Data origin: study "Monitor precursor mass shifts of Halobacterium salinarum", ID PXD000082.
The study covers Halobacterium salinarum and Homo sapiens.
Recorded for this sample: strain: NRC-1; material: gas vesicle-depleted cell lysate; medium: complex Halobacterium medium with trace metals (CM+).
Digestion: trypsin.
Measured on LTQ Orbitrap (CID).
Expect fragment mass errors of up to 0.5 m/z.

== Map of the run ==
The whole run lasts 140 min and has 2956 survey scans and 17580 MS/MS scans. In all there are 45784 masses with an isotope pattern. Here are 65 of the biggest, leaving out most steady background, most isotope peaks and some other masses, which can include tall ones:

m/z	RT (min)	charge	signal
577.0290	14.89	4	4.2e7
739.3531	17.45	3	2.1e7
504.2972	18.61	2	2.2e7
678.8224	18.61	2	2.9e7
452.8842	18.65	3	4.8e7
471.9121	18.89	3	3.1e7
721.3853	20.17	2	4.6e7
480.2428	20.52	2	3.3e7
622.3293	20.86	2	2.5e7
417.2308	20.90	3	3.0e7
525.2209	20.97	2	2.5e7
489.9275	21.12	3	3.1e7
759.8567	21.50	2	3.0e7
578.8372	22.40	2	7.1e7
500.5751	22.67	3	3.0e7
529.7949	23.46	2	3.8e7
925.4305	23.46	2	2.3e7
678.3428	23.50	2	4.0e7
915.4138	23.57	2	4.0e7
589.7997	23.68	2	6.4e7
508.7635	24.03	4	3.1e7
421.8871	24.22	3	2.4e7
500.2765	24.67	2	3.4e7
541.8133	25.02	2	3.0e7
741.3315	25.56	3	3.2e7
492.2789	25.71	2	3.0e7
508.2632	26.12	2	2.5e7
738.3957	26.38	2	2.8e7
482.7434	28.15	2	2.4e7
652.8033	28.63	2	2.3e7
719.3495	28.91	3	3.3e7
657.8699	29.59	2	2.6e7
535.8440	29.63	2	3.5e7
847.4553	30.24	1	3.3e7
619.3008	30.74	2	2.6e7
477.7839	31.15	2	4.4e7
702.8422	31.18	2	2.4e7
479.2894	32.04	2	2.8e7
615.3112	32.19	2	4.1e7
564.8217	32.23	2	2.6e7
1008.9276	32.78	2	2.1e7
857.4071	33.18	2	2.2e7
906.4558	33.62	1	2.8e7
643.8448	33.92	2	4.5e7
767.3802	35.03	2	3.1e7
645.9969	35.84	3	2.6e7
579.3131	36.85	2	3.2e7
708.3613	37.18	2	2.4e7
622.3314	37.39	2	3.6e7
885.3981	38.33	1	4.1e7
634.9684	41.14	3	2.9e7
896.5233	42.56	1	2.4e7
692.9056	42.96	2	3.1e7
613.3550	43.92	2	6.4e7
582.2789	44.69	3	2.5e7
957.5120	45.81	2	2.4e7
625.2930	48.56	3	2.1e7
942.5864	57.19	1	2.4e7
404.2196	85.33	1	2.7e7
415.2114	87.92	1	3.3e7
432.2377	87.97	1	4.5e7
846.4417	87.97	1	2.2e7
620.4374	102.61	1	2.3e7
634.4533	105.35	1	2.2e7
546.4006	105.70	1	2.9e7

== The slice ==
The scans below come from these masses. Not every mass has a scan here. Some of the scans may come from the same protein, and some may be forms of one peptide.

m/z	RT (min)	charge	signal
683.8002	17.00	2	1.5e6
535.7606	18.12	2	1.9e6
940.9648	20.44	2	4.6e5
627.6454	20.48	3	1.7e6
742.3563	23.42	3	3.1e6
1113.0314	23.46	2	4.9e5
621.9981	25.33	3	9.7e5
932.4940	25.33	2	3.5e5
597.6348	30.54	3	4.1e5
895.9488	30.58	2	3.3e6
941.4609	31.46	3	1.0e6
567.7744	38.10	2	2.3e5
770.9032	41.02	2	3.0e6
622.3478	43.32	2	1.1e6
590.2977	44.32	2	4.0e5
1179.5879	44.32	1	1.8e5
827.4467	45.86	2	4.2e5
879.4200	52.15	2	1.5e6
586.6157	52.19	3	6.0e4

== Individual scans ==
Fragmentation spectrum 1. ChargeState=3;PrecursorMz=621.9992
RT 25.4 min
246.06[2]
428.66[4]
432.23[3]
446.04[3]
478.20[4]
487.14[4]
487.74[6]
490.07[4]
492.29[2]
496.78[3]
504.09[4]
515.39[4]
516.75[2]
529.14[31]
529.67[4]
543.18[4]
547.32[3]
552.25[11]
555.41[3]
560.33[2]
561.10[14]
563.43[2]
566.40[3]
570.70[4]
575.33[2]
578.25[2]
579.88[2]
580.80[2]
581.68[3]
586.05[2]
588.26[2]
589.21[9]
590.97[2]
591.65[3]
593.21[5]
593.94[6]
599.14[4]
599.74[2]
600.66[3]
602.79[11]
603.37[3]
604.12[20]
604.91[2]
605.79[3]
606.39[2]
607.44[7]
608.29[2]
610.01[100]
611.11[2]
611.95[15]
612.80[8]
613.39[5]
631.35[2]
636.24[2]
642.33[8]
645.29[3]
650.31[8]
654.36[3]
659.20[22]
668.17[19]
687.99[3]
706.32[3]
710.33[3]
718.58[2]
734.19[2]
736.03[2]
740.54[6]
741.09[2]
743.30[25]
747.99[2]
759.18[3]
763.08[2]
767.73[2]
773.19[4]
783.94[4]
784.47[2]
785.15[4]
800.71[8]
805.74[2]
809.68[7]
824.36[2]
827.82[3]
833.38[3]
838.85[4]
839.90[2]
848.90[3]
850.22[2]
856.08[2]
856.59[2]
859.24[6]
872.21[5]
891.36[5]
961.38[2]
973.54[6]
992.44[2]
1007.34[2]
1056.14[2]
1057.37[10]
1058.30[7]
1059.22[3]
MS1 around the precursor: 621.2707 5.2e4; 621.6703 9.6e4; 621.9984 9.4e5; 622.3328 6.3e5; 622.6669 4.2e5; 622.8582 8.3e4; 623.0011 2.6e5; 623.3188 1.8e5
Peak labels: 432.23 [y4], 529.14 [y5], 642.33 [y6], 743.30 [y7], 973.54 [y9], 593.21 [b6], 706.32 [b7], 891.36 [b9], 992.44 [b10], 561.10 [b11²⁺], 611.95 [b12²⁺], 668.17 [b13²⁺], 552.25 [b11-H2O²⁺], 602.79 [b12-H2O²⁺], 659.20 [b13-H2O²⁺]
Possible sequences:
* EGGHLVLGQTETLPGEVK - near certain, 99%

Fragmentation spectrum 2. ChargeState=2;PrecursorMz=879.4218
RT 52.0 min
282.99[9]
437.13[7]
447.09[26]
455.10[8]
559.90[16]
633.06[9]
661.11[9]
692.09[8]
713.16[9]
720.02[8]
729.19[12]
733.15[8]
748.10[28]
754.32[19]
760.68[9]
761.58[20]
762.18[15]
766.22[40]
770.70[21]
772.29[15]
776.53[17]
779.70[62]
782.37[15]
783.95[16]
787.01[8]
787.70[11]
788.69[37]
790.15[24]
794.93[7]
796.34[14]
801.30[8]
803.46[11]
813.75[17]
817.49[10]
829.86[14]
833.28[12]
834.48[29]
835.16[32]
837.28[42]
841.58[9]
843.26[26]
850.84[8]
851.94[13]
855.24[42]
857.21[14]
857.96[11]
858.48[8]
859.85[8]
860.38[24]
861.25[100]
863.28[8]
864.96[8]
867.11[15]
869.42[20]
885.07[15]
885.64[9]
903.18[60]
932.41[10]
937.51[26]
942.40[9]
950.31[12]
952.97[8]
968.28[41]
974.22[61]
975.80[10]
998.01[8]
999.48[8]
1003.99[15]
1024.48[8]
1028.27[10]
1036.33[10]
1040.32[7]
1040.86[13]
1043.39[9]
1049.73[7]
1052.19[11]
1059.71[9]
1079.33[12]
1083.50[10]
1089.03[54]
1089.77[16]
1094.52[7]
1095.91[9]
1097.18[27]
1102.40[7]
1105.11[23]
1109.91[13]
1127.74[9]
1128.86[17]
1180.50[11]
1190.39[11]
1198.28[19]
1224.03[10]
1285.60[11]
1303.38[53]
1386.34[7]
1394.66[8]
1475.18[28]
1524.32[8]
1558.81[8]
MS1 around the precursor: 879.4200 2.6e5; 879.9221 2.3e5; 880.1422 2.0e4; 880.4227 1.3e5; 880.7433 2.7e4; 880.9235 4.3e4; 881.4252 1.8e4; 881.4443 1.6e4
Peak labels: 282.99 [y2], 455.10 [y4], 855.24 [y8], 968.28 [y9], 1097.18 [y10], 1198.28 [y11], 447.09 [b4], 559.90 [b5], 661.11 [b6], 790.15 [b7], 903.18 [b8], 974.22 [b9], 1190.39 [b11], 1303.38 [b12], 437.13 [y4-H2O], 950.31 [y9-H2O], 1079.33 [y10-H2O], 1386.34 [b13-H2O], 633.06 [a6]
Possible sequences:
* SEETLTEIADTITATY - near certain, 99%

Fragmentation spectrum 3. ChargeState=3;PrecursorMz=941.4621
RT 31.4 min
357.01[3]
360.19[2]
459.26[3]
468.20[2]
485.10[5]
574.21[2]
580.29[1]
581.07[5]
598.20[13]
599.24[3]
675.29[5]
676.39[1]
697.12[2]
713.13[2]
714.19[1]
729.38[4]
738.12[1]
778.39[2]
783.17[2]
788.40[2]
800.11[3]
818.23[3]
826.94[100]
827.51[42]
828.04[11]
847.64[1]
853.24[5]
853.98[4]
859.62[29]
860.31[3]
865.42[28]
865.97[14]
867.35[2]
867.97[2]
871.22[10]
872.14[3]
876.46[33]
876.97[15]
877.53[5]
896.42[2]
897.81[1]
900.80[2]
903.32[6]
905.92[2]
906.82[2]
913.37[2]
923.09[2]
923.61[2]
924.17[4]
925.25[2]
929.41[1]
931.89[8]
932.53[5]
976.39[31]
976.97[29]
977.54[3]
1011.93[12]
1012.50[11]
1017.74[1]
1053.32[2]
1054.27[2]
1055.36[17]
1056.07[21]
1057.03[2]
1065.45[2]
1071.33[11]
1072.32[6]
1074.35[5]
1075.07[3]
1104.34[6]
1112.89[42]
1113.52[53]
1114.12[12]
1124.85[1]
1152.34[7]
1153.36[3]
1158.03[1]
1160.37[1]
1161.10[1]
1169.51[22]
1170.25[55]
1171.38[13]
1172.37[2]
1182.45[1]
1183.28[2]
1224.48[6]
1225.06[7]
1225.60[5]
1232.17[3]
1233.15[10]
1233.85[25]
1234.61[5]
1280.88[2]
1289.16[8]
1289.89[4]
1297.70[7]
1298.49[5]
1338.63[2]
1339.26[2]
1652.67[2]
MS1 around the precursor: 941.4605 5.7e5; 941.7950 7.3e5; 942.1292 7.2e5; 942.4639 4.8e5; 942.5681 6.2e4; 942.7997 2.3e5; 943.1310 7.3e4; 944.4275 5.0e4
Peak labels: 459.26 [y4], 788.40 [y7], 903.32 [y8], 1652.67 [y15], 826.94 [y15²⁺], 876.46 [y16²⁺], 976.39 [y18²⁺], 1011.93 [y19²⁺], 1055.36 [y20²⁺], 1113.52 [y21²⁺], 1169.51 [y22²⁺], 1233.85 [y23²⁺], 1297.70 [y24²⁺], 865.42 [y24³⁺], 357.01 [b3], 485.10 [b4], 598.20 [b5], 713.13 [b6], 800.11 [b7], 871.22 [b8], 1071.33 [b10], 1170.25 [b11], 1074.35 [b20²⁺], 1232.17 [b23²⁺], 581.07 [b5-NH3], 853.24 [b8-H2O], 1054.27 [b10-NH3], 1152.34 [b11-H2O], 599.24 [b5 13C], 714.19 [b6 13C], 872.14 [b8 13C], 1072.32 [b10 13C], 1171.38 [b11 13C]
Possible sequences:
* DIQQLDSAAEVPVTHEGEDITDVNVK - near certain, 99%

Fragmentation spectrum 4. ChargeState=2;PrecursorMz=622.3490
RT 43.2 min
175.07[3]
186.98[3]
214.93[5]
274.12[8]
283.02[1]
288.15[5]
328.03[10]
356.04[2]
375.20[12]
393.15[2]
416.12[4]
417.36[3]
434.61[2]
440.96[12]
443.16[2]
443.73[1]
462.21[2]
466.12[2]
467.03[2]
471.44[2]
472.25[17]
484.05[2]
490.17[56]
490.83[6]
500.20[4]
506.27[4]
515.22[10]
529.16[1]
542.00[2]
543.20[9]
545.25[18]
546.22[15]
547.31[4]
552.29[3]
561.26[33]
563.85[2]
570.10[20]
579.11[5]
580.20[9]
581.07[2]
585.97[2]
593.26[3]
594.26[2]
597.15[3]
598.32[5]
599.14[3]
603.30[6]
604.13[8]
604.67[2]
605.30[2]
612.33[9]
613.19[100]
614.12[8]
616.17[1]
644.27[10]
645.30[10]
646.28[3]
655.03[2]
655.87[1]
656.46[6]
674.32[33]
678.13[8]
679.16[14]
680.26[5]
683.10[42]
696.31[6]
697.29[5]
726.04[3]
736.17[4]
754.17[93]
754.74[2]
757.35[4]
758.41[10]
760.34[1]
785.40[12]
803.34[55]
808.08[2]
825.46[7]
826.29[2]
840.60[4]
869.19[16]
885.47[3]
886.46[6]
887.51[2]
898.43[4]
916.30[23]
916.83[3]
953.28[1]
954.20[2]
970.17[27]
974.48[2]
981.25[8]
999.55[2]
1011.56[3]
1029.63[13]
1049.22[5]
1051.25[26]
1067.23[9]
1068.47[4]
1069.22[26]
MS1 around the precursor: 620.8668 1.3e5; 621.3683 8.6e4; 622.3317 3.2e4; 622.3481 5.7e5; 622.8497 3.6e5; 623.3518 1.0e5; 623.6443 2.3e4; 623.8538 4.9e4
Peak labels: 175.07 [y1], 274.12 [y2], 375.20 [y3], 490.17 [y4], 561.26 [y5], 674.32 [y6], 803.34 [y7], 916.30 [y8], 1029.63 [y9], 515.22 [y9²⁺], 214.93 [b2], 328.03 [b3], 440.96 [b4], 570.10 [b5], 683.10 [b6], 754.17 [b7], 869.19 [b8], 970.17 [b9], 1069.22 [b10], 898.43 [y8-H2O], 736.17 [b7-H2O], 1051.25 [b10-H2O], 186.98 [a2], 613.19 [prec-H2O²⁺]
Possible sequences:
* DVLLELADTVR - near certain, 99%

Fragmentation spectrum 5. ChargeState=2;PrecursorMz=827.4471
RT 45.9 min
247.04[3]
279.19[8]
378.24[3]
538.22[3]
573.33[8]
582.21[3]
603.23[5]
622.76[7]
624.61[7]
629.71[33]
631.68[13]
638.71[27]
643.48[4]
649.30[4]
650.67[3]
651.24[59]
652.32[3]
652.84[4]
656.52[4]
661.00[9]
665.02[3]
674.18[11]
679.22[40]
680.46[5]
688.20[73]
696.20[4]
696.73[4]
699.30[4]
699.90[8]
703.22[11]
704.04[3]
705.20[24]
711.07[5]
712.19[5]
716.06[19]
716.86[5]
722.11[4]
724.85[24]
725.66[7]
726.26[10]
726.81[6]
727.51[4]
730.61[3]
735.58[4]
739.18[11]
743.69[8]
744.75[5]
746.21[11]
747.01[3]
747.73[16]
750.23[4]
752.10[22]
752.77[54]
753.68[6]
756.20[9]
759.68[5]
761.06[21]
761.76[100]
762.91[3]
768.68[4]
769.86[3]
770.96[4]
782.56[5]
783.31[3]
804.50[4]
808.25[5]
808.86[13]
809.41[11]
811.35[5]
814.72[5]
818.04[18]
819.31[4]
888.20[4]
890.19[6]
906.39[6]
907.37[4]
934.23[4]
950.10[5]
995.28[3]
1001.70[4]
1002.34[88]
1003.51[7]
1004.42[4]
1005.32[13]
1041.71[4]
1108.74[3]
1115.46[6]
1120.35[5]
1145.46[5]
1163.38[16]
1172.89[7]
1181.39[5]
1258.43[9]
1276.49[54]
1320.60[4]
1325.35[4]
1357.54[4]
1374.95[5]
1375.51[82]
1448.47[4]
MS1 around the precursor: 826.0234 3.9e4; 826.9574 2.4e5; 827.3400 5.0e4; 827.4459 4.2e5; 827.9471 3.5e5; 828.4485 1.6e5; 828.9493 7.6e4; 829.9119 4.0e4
Peak labels: 279.19 [y2], 378.24 [y3], 649.30 [y6], 651.24 [y12²⁺], 756.20 [y14²⁺], 603.23 [b6], 819.31 [b8], 890.19 [b9], 1005.32 [b10], 1163.38 [b12], 1276.49 [b13], 638.71 [b13²⁺], 1375.51 [b14], 688.20 [b14²⁺], 761.76 [b15²⁺], 746.21 [y7-H2O], 1145.46 [b12-H2O], 1258.43 [b13-H2O], 1357.54 [b14-H2O]
Possible sequences:
* AALPHLTDADGTIVFL - near certain, 99%

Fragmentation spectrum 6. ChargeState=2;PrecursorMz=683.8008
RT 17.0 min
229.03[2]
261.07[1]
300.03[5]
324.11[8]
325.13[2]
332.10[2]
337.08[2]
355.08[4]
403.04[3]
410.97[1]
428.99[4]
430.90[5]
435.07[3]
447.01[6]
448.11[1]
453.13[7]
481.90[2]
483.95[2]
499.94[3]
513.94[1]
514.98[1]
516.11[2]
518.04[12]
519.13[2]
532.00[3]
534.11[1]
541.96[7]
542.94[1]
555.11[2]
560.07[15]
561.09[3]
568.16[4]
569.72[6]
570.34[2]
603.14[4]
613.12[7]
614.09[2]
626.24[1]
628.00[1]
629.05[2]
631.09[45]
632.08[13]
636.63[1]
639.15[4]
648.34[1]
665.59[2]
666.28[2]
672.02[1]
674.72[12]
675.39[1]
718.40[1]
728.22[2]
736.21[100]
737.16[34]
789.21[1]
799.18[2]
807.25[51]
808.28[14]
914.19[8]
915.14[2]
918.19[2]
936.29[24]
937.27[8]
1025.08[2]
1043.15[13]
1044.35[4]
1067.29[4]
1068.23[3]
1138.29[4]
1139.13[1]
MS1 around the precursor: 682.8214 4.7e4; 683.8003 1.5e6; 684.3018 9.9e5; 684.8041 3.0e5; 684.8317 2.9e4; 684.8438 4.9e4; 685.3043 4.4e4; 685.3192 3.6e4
Peak labels: 324.11 [y3], 453.13 [y4], 568.16 [y5], 639.15 [y6], 736.21 [y7], 807.25 [y8], 936.29 [y9], 1067.29 [y10], 1138.29 [y11], 569.72 [y11²⁺], 300.03 [b3], 560.07 [b5], 631.09 [b6], 728.22 [b7], 914.19 [b9], 1043.15 [b10], 435.07 [y4-H2O], 918.19 [y9-H2O], 613.12 [b6-H2O], 403.04 [a4], 603.14 [a6], 674.72 [prec-H2O²⁺], 561.09 [b5 13C], 614.09 [b6-H2O 13C], 632.08 [b6 13C], 737.16 [y7 13C], 808.28 [y8 13C], 915.14 [b9 13C], 937.27 [y9 13C], 1044.35 [b10 13C], 1068.23 [y10 13C], 1139.13 [y11 13C]
Possible sequences:
* IDAMEAPADEPAH - near certain, 99%

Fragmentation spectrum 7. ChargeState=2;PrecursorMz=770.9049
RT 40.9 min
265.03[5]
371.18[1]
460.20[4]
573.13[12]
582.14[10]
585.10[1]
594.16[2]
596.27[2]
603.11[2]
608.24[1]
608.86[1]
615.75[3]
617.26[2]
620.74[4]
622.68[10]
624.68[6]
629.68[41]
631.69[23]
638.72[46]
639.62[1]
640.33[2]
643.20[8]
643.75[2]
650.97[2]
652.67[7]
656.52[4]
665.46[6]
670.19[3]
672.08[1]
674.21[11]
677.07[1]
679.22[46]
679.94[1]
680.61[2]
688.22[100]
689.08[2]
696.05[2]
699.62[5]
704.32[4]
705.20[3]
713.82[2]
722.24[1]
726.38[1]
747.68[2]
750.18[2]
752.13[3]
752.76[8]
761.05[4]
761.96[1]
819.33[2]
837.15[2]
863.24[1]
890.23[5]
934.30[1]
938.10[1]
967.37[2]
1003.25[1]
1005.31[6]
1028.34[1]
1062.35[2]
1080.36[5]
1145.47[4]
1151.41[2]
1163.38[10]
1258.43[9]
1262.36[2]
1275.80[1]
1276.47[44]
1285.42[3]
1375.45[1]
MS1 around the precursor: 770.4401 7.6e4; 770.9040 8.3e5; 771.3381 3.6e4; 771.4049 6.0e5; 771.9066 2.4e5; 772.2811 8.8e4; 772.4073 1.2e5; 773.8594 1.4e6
Compared with scan 5, the neutral mass is about 113.08 Da lighter. Shared peaks include that scan's b6, b8, b9, b10, b12, b13, b13²⁺ and b14²⁺. Moved by the same mass, divided by the ion's charge: that scan's y3 to 265.03 (y2 here), y14²⁺ to 699.62 (y13²⁺ here).
Peak labels: 265.03 [y2], 1285.42 [y12], 643.20 [y12²⁺], 699.62 [y13²⁺], 603.11 [b6], 704.32 [b7], 819.33 [b8], 890.23 [b9], 1005.31 [b10], 1062.35 [b11], 1163.38 [b12], 582.14 [b12²⁺], 1276.47 [b13], 638.72 [b13²⁺], 688.22 [b14²⁺], 1145.47 [b12-H2O], 573.13 [b12-H2O²⁺], 1258.43 [b13-H2O], 629.68 [b13-H2O²⁺], 679.22 [b14-H2O²⁺]
Possible sequences:
* AALPHLTDADGTIVF - near certain, 99%

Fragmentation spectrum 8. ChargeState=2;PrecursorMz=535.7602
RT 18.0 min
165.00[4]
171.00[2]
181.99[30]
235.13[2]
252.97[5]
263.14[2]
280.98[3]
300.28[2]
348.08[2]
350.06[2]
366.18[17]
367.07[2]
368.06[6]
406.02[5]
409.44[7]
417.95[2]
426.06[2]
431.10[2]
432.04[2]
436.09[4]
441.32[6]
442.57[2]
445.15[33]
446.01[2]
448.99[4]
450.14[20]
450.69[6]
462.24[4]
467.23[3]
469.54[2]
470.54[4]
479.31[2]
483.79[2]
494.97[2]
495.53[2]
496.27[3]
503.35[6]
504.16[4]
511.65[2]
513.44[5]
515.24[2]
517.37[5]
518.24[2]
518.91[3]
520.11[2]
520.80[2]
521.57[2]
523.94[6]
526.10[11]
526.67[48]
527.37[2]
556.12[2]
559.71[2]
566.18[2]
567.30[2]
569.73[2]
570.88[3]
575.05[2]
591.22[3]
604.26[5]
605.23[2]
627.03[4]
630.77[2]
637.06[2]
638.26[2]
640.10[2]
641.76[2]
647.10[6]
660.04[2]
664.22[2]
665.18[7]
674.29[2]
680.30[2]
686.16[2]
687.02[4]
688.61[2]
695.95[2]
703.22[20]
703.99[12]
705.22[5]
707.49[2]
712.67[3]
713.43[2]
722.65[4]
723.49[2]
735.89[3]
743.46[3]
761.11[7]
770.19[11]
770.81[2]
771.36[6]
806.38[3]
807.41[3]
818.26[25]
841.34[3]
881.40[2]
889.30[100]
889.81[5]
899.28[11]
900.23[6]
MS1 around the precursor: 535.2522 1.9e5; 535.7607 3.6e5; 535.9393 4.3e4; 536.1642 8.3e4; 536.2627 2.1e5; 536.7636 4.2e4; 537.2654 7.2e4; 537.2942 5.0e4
Peak labels: 181.99 [y1], 252.97 [y2], 368.06 [y3], 467.23 [y4], 665.18 [y6], 406.02 [b4], 604.26 [b6], 703.22 [b7], 818.26 [b8], 889.30 [b9], 445.15 [b9²⁺], 450.14 [y4-NH3], 526.67 [prec-H2O²⁺], 605.23 [b6 13C]
Possible sequences:
* GGYKPTVDAY - near certain, 98%

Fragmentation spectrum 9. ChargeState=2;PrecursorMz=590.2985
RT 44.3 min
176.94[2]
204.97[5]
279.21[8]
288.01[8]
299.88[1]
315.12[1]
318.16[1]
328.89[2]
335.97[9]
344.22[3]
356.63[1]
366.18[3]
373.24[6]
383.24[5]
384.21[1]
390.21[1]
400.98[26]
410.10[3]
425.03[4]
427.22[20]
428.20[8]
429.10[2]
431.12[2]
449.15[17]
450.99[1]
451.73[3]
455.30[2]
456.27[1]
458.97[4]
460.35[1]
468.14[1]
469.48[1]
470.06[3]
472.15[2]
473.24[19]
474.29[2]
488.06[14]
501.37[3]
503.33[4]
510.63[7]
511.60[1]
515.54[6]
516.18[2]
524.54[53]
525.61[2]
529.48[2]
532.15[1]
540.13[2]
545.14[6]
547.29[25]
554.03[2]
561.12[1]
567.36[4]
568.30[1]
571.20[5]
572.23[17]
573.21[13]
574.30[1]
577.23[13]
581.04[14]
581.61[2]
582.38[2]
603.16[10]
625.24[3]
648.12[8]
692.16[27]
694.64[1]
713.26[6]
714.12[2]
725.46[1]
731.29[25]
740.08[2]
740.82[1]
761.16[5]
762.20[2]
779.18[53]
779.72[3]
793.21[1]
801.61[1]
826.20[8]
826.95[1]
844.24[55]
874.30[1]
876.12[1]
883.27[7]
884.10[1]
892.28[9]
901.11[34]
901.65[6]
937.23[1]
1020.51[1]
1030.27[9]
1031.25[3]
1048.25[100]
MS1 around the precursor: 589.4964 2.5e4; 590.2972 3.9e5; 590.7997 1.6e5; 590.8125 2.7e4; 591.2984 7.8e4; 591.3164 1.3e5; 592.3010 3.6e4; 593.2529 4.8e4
Peak labels: 279.21 [y2], 335.97 [y3], 449.15 [y4], 577.23 [y5], 692.16 [y6], 779.18 [y7], 892.28 [y8], 288.01 [b3], 400.98 [b4], 488.06 [b5], 603.16 [b6], 731.29 [b7], 844.24 [b8], 901.11 [b9], 1048.25 [b10], 761.16 [y7-H2O], 470.06 [b5-H2O], 713.26 [b7-H2O], 826.20 [b8-H2O], 883.27 [b9-H2O], 1030.27 [b10-H2O], 581.04 [prec-H2O²⁺], 884.10 [b9-H2O 13C]
Possible sequences:
* TADISDQLGFL - near certain, 99%

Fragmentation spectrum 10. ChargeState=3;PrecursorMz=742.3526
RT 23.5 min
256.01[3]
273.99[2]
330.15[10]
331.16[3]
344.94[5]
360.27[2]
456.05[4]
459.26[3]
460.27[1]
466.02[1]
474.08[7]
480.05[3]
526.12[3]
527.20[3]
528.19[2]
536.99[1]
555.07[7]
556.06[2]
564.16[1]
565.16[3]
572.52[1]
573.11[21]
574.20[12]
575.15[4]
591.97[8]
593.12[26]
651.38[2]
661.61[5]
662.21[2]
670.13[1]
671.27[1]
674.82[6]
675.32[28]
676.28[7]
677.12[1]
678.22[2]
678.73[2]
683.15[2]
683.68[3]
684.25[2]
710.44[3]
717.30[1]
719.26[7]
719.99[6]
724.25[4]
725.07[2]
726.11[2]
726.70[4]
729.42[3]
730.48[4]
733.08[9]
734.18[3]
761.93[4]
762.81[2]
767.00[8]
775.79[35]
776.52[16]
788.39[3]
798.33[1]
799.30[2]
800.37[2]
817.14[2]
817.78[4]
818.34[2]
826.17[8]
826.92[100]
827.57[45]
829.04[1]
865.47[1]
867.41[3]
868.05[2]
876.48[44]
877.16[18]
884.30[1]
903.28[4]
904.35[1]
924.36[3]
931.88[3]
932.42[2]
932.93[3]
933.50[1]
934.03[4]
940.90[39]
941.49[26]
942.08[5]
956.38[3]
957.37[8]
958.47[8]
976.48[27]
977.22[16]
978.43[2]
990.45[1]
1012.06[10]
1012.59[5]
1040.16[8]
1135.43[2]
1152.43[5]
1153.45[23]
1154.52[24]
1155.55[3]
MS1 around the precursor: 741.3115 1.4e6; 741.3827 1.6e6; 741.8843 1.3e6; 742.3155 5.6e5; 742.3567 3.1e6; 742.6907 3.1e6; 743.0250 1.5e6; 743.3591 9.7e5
Compared with scan 3, this peptide measures about 597.33 Da lighter. The peaks in common include scan 3's y4, y7, y8, y15²⁺, y16²⁺, y18²⁺ and y19²⁺. Moved by the same mass, divided by the ion's charge: that scan's b10 to 474.08 (b5 here), b11 to 573.11 (b6 here), b20²⁺ to 775.79 (b15²⁺ here).
Peak labels: 459.26 [y4], 675.32 [y6], 788.39 [y7], 903.28 [y8], 678.22 [y12²⁺], 826.92 [y15²⁺], 876.48 [y16²⁺], 940.90 [y17²⁺], 976.48 [y18²⁺], 1012.06 [y19²⁺], 344.94 [b4], 474.08 [b5], 573.11 [b6], 719.26 [b14²⁺], 775.79 [b15²⁺], 256.01 [b3-H2O], 456.05 [b5-H2O], 460.27 [y4 13C], 676.28 [y6 13C], 904.35 [y8 13C]
Possible sequences:
* DSAAEVPVTHEGEDITDVNVK - very likely, 90%

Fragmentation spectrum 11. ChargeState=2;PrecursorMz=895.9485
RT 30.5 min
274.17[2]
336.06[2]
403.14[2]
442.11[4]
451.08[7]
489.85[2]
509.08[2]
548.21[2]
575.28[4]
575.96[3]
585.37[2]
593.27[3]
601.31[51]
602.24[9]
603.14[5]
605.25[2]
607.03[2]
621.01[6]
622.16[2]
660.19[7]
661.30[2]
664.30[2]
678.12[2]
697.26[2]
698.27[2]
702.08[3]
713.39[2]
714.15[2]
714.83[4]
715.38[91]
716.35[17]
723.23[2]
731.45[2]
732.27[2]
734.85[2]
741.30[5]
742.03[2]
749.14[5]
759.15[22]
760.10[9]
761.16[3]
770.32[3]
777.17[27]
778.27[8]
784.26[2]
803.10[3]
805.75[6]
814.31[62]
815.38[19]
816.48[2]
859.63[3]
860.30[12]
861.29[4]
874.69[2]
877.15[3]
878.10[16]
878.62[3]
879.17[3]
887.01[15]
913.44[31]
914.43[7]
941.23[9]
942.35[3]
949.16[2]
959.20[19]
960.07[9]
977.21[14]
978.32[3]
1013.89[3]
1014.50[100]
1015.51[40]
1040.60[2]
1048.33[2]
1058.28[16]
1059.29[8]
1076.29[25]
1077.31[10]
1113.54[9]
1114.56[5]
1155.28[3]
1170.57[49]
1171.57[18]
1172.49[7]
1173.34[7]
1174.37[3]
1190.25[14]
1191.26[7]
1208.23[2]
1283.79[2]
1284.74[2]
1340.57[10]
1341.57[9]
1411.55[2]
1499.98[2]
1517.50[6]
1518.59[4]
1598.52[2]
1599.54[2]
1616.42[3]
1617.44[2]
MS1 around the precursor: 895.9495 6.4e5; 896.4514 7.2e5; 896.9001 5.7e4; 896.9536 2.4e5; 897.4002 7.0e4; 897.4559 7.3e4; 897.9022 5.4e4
Peak labels: 274.17 [y2], 403.14 [y3], 601.31 [y5], 715.38 [y6], 814.31 [y7], 913.44 [y8], 1014.50 [y9], 1113.54 [y10], 1170.57 [y11], 1340.57 [y13], 451.08 [b4], 621.01 [b6], 678.12 [b7], 777.17 [b8], 878.10 [b9], 977.21 [b10], 1076.29 [b11], 1190.25 [b12], 1517.50 [b15], 697.26 [y6-H2O], 660.19 [b7-H2O], 759.15 [b8-H2O], 860.30 [b9-H2O], 959.20 [b10-H2O], 1058.28 [b11-H2O], 1173.34 [b12-NH3], 1598.52 [b16-H2O], 593.27 [a6], 887.01 [prec-H2O²⁺], 602.24 [y5 13C], 622.16 [b6 13C], 661.30 [b7-H2O 13C], 716.35 [y6 13C], 760.10 [b8-H2O 13C], 778.27 [b8 13C], 815.38 [y7 13C], 861.29 [b9-H2O 13C], 914.43 [y8 13C], 960.07 [b10-H2O 13C], 978.32 [b10 13C], 1015.51 [y9 13C], 1059.29 [b11-H2O 13C], 1077.31 [b11 13C], 1114.56 [y10 13C], 1171.57 [y11 13C], 1174.37 [b12-NH3 13C], 1191.26 [b12 13C], 1341.57 [y13 13C], 1518.59 [b15 13C]
Possible sequences:
* YGDDGLGVTVVNPTEVR - near certain, 99%

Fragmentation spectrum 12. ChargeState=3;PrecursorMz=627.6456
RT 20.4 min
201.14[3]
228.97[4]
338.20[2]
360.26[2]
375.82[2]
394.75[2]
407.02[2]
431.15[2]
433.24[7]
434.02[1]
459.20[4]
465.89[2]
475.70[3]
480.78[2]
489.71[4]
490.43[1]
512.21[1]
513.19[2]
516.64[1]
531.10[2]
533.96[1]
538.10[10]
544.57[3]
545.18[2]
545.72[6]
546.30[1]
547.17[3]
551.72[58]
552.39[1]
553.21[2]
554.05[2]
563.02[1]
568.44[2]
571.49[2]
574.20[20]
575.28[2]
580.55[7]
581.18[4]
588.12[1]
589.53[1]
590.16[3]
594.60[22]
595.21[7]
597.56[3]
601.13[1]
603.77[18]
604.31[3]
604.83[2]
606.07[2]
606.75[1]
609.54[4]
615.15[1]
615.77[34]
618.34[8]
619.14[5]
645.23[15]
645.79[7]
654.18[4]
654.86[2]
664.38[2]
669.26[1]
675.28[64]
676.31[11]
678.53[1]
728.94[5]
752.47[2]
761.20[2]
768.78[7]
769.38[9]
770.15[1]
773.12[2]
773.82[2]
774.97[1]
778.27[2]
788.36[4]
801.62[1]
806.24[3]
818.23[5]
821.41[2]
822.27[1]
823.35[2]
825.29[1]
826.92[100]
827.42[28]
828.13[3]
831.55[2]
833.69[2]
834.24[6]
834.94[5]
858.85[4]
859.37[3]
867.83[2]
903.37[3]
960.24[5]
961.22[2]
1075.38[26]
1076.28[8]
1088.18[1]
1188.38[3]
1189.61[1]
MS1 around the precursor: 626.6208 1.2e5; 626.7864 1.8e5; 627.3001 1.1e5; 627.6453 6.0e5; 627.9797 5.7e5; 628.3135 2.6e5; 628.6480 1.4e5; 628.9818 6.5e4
Compared with scan 10, this peptide measures about 344.12 Da lighter. The peaks in common include scan 10's y4, y6, y7, y8 and y15²⁺. Moved by the same mass, divided by the ion's charge: scan 10's b15²⁺ to 603.77 (b11²⁺ here).
Peak labels: 360.26 [y3], 459.20 [y4], 574.20 [y5], 675.28 [y6], 788.36 [y7], 903.37 [y8], 728.94 [y13²⁺], 826.92 [y15²⁺], 551.72 [y15³⁺], 489.71 [b9²⁺], 603.77 [b11²⁺], 769.38 [y14-H2O²⁺], 1075.38 [b10-H2O], 538.10 [b10-H2O²⁺], 594.60 [b11-H2O²⁺], 201.14 [a2], 645.23 [b6-H2O or b12-H2O²⁺], 575.28 [y5 13C], 676.31 [y6 13C], 1076.28 [b10-H2O 13C]
Possible sequences:
* EVPVTHEGEDITDVNVK - near certain, 99%

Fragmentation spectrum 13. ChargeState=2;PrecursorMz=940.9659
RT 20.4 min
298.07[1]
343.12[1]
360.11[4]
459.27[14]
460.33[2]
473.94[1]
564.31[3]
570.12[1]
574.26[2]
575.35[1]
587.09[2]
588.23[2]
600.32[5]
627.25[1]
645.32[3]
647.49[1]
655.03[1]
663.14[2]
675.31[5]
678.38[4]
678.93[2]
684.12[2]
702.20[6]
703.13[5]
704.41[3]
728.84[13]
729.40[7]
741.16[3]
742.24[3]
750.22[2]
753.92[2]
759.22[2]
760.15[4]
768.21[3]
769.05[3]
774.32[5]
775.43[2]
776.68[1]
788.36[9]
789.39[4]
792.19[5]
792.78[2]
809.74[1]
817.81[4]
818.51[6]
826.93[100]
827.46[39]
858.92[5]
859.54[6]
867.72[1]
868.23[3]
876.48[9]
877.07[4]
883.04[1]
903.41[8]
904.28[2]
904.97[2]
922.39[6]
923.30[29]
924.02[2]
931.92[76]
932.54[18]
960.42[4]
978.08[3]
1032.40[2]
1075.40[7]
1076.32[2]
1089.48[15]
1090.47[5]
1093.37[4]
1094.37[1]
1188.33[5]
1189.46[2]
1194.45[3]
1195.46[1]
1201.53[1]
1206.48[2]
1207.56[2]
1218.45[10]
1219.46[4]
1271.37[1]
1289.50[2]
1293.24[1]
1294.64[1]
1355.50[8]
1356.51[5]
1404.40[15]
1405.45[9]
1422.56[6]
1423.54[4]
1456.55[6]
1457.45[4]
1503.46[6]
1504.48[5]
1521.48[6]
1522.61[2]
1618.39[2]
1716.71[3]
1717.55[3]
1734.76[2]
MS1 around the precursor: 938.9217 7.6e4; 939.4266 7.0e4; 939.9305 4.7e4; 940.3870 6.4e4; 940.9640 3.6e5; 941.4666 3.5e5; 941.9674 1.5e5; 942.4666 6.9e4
Same neutral mass as scan 12, at another charge and at about the same time. The peaks in common include that scan's y3, y4, y5, y6, y7, y8, y13²⁺ and y15²⁺.
Peak labels: 360.11 [y3], 459.27 [y4], 574.26 [y5], 675.31 [y6], 788.36 [y7], 903.41 [y8], 1089.48 [y10], 1218.45 [y11], 1355.50 [y12], 678.38 [y12²⁺], 1456.55 [y13], 728.84 [y13²⁺], 826.93 [y15²⁺], 876.48 [y16²⁺], 792.19 [b7], 1093.37 [b10], 1206.48 [b11], 1422.56 [b13], 1521.48 [b14], 645.32 [b6-H2O], 774.32 [b7-H2O], 960.42 [b9-H2O], 1075.40 [b10-H2O], 1188.33 [b11-H2O], 1404.40 [b13-H2O], 1716.71 [b16-H2O], 931.92 [prec-H2O²⁺], 460.33 [y4 13C], 575.35 [y5 13C], 775.43 [b7-H2O 13C], 789.39 [y7 13C], 904.28 [y8 13C], 1076.32 [b10-H2O 13C], 1090.47 [y10 13C], 1094.37 [b10 13C], 1189.46 [b11-H2O 13C], 1207.56 [b11 13C], 1219.46 [y11 13C], 1356.51 [y12 13C], 1405.45 [b13-H2O 13C], 1423.54 [b13 13C], 1457.45 [y13 13C], 1522.61 [b14 13C], 1717.55 [b16-H2O 13C]
Possible sequences:
* EVPVTHEGEDITDVNVK - near certain, 99%

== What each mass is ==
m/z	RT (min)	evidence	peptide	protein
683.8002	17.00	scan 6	IDAMEAPADEPAH	imd2
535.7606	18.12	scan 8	GGYKPTVDAY	imd2
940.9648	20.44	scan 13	EVPVTHEGEDITDVNVK	imd2
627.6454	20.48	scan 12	EVPVTHEGEDITDVNVK	imd2
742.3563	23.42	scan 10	DSAAEVPVTHEGEDITDVNVK	imd2
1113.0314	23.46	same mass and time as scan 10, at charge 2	DSAAEVPVTHEGEDITDVNVK	imd2
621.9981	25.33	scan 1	EGGHLVLGQTETLPGEVK	cheR
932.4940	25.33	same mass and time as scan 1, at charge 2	EGGHLVLGQTETLPGEVK	cheR
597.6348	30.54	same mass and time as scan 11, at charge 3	YGDDGLGVTVVNPTEVR	inb
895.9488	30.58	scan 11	YGDDGLGVTVVNPTEVR	inb
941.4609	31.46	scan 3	DIQQLDSAAEVPVTHEGEDITDVNVK	imd2
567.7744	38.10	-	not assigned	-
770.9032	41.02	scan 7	AALPHLTDADGTIVF	inb
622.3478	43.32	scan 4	DVLLELADTVR	cheR
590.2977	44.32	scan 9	TADISDQLGFL	cheR
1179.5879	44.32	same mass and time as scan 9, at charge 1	TADISDQLGFL	cheR
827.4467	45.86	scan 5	AALPHLTDADGTIVFL	inb
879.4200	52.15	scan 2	SEETLTEIADTITATY	inb
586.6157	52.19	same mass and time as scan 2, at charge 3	SEETLTEIADTITATY	inb

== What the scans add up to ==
- Scans 1, 4 and 9: 3 peptides of Chemotaxis protein methyltransferase (cheR, B0R4J5). These scans cover residues 84-94, 151-161 and 232-249 of its 268 residues.
- Scans 2, 5, 7 and 11: 4 peptides of Oxidoreductase homolog (inb, Q9HRV8). These scans cover residues 41-56, 127-142 and 175-191 of its 247 residues.
- Scans 3, 6, 8, 10, 12 and 13: 5 peptides of DUF293 domain protein (imd2, Q9HR28). These scans cover residues 65-74, 78-103 and 165-177 of its 177 residues.